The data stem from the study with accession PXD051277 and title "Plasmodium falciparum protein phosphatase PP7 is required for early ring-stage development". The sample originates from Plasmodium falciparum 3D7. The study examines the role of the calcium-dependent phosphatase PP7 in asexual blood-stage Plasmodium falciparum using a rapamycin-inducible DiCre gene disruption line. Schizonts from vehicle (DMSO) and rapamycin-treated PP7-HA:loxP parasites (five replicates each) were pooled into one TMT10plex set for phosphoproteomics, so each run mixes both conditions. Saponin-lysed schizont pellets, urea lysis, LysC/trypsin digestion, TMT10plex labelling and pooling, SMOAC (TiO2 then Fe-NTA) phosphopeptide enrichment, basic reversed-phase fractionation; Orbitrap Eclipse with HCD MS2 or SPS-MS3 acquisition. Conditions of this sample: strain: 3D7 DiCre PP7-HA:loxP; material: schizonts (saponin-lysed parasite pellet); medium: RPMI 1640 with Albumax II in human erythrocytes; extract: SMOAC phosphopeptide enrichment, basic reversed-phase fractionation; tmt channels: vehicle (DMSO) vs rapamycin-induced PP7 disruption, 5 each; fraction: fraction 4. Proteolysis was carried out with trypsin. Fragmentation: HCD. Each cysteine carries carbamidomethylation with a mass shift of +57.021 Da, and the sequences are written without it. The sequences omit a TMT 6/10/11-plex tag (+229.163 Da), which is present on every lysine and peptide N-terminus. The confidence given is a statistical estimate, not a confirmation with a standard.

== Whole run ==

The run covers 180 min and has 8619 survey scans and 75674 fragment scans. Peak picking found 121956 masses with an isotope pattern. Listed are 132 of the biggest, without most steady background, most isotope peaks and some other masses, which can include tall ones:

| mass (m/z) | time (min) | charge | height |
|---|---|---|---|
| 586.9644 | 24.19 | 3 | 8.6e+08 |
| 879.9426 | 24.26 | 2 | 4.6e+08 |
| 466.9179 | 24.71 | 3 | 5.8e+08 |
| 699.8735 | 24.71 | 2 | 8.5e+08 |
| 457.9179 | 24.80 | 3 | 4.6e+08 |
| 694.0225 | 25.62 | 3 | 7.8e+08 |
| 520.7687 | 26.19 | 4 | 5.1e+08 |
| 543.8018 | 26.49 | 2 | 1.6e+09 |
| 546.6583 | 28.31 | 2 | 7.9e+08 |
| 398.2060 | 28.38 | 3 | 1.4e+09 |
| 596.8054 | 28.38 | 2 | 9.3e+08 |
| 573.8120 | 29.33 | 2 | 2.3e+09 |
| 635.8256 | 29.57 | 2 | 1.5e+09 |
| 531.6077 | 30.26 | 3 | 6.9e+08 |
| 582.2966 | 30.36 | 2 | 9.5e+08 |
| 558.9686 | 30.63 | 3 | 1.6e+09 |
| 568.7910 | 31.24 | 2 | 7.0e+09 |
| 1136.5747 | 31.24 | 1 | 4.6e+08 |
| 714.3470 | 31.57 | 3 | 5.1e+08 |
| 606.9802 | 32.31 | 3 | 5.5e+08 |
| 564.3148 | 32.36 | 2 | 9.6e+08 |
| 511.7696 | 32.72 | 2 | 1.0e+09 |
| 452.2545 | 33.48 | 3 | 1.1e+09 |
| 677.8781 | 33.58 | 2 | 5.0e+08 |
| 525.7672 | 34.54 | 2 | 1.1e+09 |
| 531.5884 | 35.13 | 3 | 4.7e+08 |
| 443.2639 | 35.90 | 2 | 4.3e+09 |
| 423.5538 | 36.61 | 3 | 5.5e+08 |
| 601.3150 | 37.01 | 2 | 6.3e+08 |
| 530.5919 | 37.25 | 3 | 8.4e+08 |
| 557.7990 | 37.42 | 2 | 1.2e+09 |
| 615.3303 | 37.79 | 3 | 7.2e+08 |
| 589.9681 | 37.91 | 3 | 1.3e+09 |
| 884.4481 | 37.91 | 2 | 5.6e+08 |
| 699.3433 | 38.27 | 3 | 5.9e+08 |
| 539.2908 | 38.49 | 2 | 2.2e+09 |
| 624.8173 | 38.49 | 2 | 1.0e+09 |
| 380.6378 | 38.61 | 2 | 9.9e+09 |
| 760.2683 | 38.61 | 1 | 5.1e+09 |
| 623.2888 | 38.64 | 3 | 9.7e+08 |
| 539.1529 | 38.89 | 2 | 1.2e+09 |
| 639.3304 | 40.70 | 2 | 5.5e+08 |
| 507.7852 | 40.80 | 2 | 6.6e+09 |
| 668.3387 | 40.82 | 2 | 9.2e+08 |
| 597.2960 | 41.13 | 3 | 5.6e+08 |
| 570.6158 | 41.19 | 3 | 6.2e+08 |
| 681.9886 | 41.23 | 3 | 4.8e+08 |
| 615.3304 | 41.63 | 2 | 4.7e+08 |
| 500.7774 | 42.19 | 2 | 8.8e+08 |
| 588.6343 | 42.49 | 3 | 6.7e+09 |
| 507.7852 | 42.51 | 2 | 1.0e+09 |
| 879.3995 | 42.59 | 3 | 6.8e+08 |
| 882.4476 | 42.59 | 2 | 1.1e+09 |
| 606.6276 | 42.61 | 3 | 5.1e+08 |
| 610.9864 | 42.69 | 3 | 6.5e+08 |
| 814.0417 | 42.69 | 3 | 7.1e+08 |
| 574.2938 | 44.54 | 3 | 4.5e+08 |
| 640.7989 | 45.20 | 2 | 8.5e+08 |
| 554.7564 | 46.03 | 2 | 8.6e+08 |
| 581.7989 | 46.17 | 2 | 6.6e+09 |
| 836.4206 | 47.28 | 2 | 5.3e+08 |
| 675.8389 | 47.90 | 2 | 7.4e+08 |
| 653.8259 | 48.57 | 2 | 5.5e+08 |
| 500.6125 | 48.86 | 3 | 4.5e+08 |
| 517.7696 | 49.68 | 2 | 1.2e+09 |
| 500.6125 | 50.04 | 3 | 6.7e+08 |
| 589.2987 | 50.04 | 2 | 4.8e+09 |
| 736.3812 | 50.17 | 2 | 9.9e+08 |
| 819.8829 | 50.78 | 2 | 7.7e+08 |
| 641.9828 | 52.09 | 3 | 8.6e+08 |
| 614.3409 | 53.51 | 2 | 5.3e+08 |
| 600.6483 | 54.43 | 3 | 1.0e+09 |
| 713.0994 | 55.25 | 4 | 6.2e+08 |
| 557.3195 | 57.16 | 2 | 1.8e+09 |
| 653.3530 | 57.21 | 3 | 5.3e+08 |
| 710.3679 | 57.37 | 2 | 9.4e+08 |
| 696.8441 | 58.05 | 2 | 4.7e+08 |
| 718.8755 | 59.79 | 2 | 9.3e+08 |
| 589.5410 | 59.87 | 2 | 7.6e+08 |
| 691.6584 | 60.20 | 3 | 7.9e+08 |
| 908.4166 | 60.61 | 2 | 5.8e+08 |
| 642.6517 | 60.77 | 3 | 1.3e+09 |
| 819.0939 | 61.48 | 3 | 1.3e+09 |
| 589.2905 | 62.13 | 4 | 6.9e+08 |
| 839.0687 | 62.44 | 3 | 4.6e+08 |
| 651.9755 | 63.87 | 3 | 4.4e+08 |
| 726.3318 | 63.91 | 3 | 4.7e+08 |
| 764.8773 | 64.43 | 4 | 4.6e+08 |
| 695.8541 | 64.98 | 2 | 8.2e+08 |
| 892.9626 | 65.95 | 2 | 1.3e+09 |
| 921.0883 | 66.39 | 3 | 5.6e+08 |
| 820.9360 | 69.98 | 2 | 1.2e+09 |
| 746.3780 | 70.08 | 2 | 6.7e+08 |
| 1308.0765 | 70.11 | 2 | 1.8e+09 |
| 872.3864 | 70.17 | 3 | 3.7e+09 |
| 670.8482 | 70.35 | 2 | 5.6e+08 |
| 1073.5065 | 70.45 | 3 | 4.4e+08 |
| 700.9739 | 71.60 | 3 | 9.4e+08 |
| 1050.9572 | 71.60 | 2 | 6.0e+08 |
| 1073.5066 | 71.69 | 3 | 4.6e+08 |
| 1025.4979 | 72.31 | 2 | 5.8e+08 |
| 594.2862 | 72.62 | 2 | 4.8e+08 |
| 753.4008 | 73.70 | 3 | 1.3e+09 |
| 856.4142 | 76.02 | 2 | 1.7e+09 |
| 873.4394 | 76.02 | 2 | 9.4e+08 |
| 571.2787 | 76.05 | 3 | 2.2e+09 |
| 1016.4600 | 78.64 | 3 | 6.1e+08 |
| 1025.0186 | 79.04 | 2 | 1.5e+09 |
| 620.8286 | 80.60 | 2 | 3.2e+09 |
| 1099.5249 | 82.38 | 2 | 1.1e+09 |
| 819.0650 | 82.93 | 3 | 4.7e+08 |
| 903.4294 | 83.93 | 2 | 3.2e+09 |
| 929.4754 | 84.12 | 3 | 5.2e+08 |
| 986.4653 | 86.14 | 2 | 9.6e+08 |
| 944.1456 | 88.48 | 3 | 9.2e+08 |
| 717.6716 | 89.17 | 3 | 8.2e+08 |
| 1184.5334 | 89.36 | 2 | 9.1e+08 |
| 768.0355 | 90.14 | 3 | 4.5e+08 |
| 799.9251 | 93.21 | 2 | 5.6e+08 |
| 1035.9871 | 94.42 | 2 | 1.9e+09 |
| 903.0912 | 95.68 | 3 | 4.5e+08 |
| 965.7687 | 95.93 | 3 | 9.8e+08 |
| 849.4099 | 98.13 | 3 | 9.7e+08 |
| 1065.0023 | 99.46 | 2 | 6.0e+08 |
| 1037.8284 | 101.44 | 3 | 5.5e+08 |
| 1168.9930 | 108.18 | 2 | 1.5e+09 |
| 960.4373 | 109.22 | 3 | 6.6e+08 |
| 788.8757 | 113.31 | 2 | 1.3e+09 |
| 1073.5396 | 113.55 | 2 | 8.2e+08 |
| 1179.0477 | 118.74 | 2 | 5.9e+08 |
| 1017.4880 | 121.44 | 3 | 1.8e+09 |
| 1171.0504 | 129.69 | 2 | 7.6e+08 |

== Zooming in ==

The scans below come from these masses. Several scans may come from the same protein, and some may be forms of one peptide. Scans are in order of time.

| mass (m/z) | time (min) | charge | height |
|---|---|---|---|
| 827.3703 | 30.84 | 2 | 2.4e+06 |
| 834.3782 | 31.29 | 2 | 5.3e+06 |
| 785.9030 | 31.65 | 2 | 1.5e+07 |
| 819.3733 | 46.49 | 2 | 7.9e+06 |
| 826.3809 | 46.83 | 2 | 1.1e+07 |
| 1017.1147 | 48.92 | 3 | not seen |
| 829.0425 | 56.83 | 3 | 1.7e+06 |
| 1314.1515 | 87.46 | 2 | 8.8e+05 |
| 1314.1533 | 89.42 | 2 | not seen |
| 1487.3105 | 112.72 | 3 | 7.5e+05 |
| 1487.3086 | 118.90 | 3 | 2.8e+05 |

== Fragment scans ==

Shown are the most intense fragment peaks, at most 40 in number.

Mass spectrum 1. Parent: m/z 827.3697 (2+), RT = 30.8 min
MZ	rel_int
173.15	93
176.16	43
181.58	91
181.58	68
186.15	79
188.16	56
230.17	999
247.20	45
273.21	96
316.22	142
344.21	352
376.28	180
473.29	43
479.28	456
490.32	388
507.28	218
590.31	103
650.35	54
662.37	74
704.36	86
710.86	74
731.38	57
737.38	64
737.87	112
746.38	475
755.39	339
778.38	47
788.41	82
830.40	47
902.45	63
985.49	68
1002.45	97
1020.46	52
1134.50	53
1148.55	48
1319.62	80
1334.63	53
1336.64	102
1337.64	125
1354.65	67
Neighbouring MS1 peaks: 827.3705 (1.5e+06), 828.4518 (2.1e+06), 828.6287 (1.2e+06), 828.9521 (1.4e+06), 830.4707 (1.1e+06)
Call: NYM(+15.99)NGS(+79.97)GDNK
Est. probability: 0.99
Peak annotations: 230.17 -> intact tag | 479.28 -> a2 | 490.32 -> y2 | 344.21 -> b1 | 507.28 -> b2 | 376.28 -> y1 | 316.22 -> a1 | 590.31 -> b3-CH4SO | 704.36 -> b4-CH4SO | 788.41 -> y6-H3PO4 | 662.37 -> y4 | 902.45 -> y7-H3PO4 | 731.38 -> y5-H3PO4 | 778.38 -> precursor-H3PO4^2 | 473.29 -> y2-NH3

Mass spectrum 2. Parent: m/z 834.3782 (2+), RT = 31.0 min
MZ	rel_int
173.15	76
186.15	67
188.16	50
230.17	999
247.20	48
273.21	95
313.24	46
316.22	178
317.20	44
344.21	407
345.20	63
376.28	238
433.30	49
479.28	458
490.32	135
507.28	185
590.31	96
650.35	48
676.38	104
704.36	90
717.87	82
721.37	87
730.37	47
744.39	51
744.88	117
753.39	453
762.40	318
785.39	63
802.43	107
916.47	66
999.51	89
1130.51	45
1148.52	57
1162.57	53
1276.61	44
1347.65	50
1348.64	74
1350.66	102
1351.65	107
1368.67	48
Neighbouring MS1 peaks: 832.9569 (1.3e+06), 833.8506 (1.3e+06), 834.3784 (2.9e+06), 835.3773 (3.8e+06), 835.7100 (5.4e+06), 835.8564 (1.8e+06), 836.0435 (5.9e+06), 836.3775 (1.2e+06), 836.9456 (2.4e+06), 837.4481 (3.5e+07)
Call: NYM(+15.99)NGS(+79.97)GENK
Est. probability: 0.99
Peak annotations: 230.17 -> intact tag | 479.28 -> a2 | 344.21 -> b1 | 376.28 -> y1 | 507.28 -> b2 | 316.22 -> a1 | 490.32 -> y2 | 802.43 -> y6-H3PO4 | 676.38 -> y4 | 590.31 -> b3-CH4SO | 704.36 -> b4-CH4SO | 916.47 -> y7-H3PO4 | 785.39 -> precursor-H3PO4^2

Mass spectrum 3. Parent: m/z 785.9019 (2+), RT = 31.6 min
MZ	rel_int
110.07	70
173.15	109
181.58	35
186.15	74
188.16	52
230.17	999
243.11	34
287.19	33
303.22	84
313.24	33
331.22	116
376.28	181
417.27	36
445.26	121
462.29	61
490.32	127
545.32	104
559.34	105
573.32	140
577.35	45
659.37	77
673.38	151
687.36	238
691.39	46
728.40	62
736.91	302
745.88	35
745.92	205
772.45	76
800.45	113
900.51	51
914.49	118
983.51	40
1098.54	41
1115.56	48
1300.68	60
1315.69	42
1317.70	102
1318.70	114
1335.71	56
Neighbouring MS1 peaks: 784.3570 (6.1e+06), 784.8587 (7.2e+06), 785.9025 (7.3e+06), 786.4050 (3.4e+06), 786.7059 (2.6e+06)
Call: TNQNLNS(+79.97)NK
Est. probability: 0.99
Peak annotations: 230.17 -> intact tag | 736.91 -> precursor-H3PO4^2 | 687.36 -> b4 | 376.28 -> y1 | 673.38 -> y4-H3PO4 | 573.32 -> b3 | 490.32 -> y2 | 445.26 -> b2 | 914.49 -> b6 | 331.22 -> b1 | 800.45 -> b5 | 559.34 -> y3-H3PO4 | 545.32 -> a3 | 303.22 -> a1 | 659.37 -> a4 | 772.45 -> a5 | 900.51 -> y6-H3PO4 | 983.51 -> b7-H3PO4 | 417.27 -> a2 | 243.11 -> internal NQ

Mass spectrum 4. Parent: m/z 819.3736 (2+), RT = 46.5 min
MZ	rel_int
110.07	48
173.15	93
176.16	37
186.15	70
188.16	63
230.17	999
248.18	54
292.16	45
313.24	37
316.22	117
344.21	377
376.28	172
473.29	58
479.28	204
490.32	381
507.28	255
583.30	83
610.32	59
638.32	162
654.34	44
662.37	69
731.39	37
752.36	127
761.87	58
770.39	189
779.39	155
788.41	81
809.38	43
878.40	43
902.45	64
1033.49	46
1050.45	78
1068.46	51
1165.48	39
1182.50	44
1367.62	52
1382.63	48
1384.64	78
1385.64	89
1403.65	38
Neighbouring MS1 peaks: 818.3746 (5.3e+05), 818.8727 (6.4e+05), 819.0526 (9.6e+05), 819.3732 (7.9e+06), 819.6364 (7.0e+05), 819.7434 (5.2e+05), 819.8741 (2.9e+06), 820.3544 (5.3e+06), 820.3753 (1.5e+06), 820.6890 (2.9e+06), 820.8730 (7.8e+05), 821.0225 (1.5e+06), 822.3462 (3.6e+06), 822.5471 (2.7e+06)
Against scan 1, the neutral mass is about 15.99 Da lighter. Shared peaks include scan 1's b1, b2, y1, y2 and y4.
Call: NYMNGS(+79.97)GDNK
Est. probability: 0.99
Peak annotations: 230.17 -> intact tag | 490.32 -> y2 | 344.21 -> b1 | 507.28 -> b2 | 479.28 -> a2 | 770.39 -> precursor-H3PO4^2 | 376.28 -> y1 | 638.32 -> b3 | 752.36 -> b4 | 316.22 -> a1 | 788.41 -> y6-H3PO4 | 1050.45 -> b8-H3PO4 | 662.37 -> y4 | 902.45 -> y7-H3PO4 | 610.32 -> a3 | 473.29 -> y2-NH3 | 1033.49 -> y8-H3PO4 | 809.38 -> b5 | 878.40 -> b6-H3PO4 | 731.39 -> y5-H3PO4

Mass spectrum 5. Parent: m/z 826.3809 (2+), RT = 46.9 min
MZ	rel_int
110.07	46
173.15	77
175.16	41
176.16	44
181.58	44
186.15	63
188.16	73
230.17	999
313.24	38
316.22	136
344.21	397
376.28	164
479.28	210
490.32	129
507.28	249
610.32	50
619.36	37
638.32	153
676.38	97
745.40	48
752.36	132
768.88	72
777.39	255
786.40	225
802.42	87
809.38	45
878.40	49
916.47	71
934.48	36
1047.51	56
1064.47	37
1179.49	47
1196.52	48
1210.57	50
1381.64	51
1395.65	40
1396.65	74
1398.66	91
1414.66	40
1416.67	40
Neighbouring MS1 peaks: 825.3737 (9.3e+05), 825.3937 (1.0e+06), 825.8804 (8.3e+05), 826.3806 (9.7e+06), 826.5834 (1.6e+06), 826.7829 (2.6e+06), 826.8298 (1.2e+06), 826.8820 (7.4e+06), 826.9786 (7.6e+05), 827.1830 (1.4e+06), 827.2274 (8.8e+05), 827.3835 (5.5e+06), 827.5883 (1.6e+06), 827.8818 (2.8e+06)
Compared with scan 2, this peptide measures about 15.99 Da lighter. Recurring here: scan 2's b1, b2, y1, y2 and y4.
Call: NYMNGS(+79.97)GENK
Est. probability: 0.99
Peak annotations: 230.17 -> intact tag | 344.21 -> b1 | 777.39 -> precursor-H3PO4^2 | 507.28 -> b2 | 479.28 -> a2 | 376.28 -> y1 | 638.32 -> b3 | 316.22 -> a1 | 752.36 -> b4 | 490.32 -> y2 | 676.38 -> y4 | 802.42 -> y6-H3PO4 | 916.47 -> y7-H3PO4 | 1047.51 -> y8-H3PO4 | 1210.57 -> y9-H3PO4 | 610.32 -> a3 | 878.40 -> b6-H3PO4 | 745.40 -> y5-H3PO4 | 809.38 -> b5 | 1064.47 -> b8-H3PO4 | 619.36 -> y3

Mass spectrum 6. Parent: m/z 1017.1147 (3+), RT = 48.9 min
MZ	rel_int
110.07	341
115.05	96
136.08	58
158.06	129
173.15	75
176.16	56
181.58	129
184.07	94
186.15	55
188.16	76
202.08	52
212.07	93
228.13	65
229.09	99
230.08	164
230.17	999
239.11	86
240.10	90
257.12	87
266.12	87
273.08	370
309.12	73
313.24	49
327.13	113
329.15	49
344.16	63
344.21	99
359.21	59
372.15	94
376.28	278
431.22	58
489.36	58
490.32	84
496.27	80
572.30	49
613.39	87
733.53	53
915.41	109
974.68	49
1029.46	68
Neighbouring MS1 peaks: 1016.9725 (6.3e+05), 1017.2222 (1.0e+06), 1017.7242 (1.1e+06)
Call: NNNNNDNM(+15.99)NCNTHIS(+79.97)YSNINK
Est. probability: 0.30
Other possibilities: NNNNNDNM(+15.99)NCNTHISYS(+79.97)NINK (0.30); NNNNNDNM(+15.99)NCNTHISY(+79.97)SNINK (0.20); NNNNNDNM(+15.99)NCNT(+79.97)HISYSNINK (0.05)
Peak annotations (first sequence): 230.17 -> intact tag | 110.07 -> imm H | 376.28 -> y1 | 915.41 -> b6 | 344.21 -> b1 | 490.32 -> y2 | 1029.46 -> b7 | 136.08 -> imm Y | 572.30 -> b3

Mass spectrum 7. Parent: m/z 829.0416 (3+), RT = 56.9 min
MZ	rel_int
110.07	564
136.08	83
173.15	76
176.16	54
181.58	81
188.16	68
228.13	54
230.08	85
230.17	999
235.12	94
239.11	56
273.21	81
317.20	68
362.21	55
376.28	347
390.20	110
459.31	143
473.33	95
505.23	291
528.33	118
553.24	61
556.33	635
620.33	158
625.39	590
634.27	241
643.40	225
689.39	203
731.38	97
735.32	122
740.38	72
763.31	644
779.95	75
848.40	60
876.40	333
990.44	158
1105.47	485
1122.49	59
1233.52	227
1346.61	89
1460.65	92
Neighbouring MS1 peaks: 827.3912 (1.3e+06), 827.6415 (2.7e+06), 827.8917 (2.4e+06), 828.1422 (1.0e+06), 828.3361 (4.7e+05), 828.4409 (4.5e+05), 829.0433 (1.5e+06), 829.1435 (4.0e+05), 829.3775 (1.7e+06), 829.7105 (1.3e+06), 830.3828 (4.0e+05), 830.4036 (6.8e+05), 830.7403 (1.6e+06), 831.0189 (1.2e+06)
Call: CDEELNDQLNTHPS(+79.97)M(+15.99)K
Est. probability: 0.95
Peak annotations: 230.17 -> intact tag | 763.31 -> b4 | 110.07 -> imm H | 1105.47 -> b7 | 376.28 -> y1 | 876.40 -> b5 | 505.23 -> b2 | 634.27 -> b3 | 1233.52 -> b8 | 689.39 -> y4-H3PO4 | 990.44 -> b6 | 459.31 -> y2-CH4SO | 735.32 -> a4 | 390.20 -> b1 | 235.12 -> internal HP | 1460.65 -> b10 | 1346.61 -> b9 | 230.08 -> internal ND | 848.40 -> a5 | 1122.49 -> y7-NH3 | 239.11 -> internal TH | 362.21 -> a1 | 228.13 -> internal LN

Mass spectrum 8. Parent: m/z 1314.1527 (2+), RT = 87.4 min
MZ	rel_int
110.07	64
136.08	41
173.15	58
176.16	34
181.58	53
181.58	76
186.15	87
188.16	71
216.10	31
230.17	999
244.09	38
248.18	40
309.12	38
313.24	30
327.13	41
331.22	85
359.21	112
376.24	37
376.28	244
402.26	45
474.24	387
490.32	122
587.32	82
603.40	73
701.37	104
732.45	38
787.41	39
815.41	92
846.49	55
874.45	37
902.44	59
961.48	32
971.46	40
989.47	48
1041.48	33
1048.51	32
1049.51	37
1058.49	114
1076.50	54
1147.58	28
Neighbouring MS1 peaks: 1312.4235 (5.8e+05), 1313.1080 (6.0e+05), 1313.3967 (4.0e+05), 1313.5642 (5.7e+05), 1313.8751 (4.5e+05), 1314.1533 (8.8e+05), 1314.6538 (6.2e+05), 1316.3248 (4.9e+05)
Call: EDLNNSSSVPTT(+79.97)NINELNK
Est. probability: 0.50
Other possibilities: EDLNNSSSVPT(+79.97)TNINELNK (0.35); EDLNNSSS(+79.97)VPTTNINELNK (0.10)
Peak annotations (first sequence): 230.17 -> intact tag | 474.24 -> b2 | 376.28 -> y1 | 490.32 -> y2 | 1058.49 -> b8-H2O | 359.21 -> b1 | 701.37 -> b4 | 815.41 -> b5 | 331.22 -> a1 | 587.32 -> b3 | 603.40 -> y3 | 902.44 -> b6 | 846.49 -> y5 | 1076.50 -> b8 | 989.47 -> b7 | 971.46 -> b7-H2O | 787.41 -> a5 | 732.45 -> y4 | 244.09 -> internal NE | 1049.51 -> a8 M+1 | 874.45 -> a6 | 961.48 -> a7 | 1048.51 -> a8 | 216.10 -> internal NE-CO

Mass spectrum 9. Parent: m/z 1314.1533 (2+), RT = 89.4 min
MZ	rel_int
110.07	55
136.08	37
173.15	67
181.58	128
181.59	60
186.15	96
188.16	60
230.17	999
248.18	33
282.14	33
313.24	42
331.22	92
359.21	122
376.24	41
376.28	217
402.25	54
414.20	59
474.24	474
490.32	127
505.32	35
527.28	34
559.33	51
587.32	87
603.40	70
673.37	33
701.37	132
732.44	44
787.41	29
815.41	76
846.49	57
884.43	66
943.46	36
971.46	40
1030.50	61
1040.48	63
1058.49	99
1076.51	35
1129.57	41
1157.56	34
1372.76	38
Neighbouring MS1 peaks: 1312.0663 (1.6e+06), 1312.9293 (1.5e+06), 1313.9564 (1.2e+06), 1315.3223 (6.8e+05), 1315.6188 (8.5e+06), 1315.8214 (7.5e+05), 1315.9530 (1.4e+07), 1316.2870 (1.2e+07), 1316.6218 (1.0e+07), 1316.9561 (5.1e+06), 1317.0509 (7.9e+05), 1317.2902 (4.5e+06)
Call: EDLNNS(+79.97)SSVPTTNINELNK
Est. probability: 0.35
Other possibilities: EDLNNSSS(+79.97)VPTTNINELNK (0.25); EDLNNSS(+79.97)SVPTTNINELNK (0.20); EDLNNSSSVPTT(+79.97)NINELNK (0.10)
Peak annotations (first sequence): 230.17 -> intact tag | 474.24 -> b2 | 376.28 -> y1 | 701.37 -> b4 | 490.32 -> y2 | 359.21 -> b1 | 1058.49 -> b8-H3PO4 | 331.22 -> a1 | 587.32 -> b3 | 815.41 -> b5 | 603.40 -> y3 | 884.43 -> b6-H3PO4 | 414.20 -> internal PTTN | 846.49 -> y5 | 559.33 -> a3 | 732.44 -> y4 | 971.46 -> b7-H3PO4 | 1372.76 -> y10 | 1157.56 -> b9-H3PO4 | 527.28 -> internal PTTNI | 673.37 -> a4 | 787.41 -> a5

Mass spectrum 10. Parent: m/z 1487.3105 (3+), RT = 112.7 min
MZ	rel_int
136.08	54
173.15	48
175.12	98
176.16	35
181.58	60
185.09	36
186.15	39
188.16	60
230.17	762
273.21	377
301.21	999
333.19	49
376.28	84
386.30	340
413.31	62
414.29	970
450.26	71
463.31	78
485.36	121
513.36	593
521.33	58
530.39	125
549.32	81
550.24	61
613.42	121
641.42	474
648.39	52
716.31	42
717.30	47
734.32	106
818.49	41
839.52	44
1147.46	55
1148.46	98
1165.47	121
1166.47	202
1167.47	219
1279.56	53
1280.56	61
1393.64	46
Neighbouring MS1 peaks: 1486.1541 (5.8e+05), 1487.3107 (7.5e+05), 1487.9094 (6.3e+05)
Call: no reliable match

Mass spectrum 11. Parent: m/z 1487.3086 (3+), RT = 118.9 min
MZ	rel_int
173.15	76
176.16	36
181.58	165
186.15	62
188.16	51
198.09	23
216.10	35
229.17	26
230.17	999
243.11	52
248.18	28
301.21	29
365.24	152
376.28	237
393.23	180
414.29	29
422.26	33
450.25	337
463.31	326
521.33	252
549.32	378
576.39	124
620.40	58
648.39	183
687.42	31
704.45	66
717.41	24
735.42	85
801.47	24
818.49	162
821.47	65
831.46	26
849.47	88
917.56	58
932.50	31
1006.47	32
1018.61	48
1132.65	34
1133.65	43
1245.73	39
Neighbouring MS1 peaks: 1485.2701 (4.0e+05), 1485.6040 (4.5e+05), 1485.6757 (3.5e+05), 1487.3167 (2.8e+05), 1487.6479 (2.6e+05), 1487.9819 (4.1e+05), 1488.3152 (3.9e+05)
Call: YGVVSNMS(+79.97)EQS(+79.97)RNS(+79.97)TENVASNNDM(+15.99)DINTVNQISK
Est. probability: 0.15
Other possibilities: YGVVSNM(+15.99)S(+79.97)EQSRNS(+79.97)TENVAS(+79.97)NNDMDINTVNQISK (0.10); YGVVSNM(+15.99)S(+79.97)EQS(+79.97)RNSTENVAS(+79.97)NNDMDINTVNQISK (0.10); YGVVSNM(+15.99)S(+79.97)EQS(+79.97)RNS(+79.97)TENVASNNDMDINTVNQISK (0.10); none of these (0.55)
Peak annotations (first sequence): 230.17 -> intact tag | 549.32 -> b3 | 450.25 -> b2 | 463.31 -> y2 | 521.33 -> a3 | 376.28 -> y1 | 648.39 -> b4 | 393.23 -> b1 | 818.49 -> y5 | 365.24 -> a1 | 576.39 -> y3 | 849.47 -> b6 | 735.42 -> b5 | 704.45 -> y4 | 821.47 -> a6 | 620.40 -> a4 | 917.56 -> y6 | 243.11 -> internal NQ | 1018.61 -> y7 | 1133.65 -> y8 M+1 | 1245.73 -> y9 | 216.10 -> internal NT | 1132.65 -> y8 | 422.26 -> a2 | 687.42 -> y4-NH3 | 831.46 -> b6-H2O | 801.47 -> y5-NH3 | 717.41 -> b5-H2O | 198.09 -> internal NT-H2O

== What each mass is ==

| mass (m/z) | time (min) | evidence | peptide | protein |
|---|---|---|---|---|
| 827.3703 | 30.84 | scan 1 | NYM(+15.99)NGS(+79.97)GDNK | Serine/threonine-protein phosphatase (C6S3C9) |
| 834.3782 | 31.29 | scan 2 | NYM(+15.99)NGS(+79.97)GENK | Serine/threonine-protein phosphatase (C6S3C9) |
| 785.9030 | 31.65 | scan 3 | TNQNLNS(+79.97)NK | Serine/threonine-protein phosphatase (C6S3C9) |
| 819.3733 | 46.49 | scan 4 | NYMNGS(+79.97)GDNK | Serine/threonine-protein phosphatase (C6S3C9) |
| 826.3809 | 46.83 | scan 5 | NYMNGS(+79.97)GENK | Serine/threonine-protein phosphatase (C6S3C9) |
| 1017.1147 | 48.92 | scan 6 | NNNNNDNM(+15.99)NCNTHIS(+79.97)YSNINK (site uncertain) | Serine/threonine-protein phosphatase (C6S3C9) |
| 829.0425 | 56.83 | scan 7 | CDEELNDQLNTHPS(+79.97)M(+15.99)K | Serine/threonine-protein phosphatase (C6S3C9) |
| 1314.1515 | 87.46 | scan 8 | EDLNNSSSVPTT(+79.97)NINELNK (site uncertain) | Serine/threonine-protein phosphatase (C6S3C9) |
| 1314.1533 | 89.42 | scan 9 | EDLNNS(+79.97)SSVPTTNINELNK (site uncertain) | Serine/threonine-protein phosphatase (C6S3C9) |
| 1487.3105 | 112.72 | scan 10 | unknown | - |
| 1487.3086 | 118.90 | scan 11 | YGVVSNMS(+79.97)EQS(+79.97)RNS(+79.97)TENVASNNDM(+15.99)DINTVNQISK (only a guess) | Serine/threonine-protein phosphatase (C6S3C9), if the peptide is right |

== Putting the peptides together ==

- Scans 1, 2, 3, 4, 5, 6, 7, 8 and 9: 6 peptides of Serine/threonine-protein phosphatase (PF3D7_1018200, C6S3C9). These scans cover residues 1068-1088, 1626-1641, 1657-1666, 1693-1702, 1721-1739 and 1801-1809 of its 2166 residues. Scan 11 may belong here too.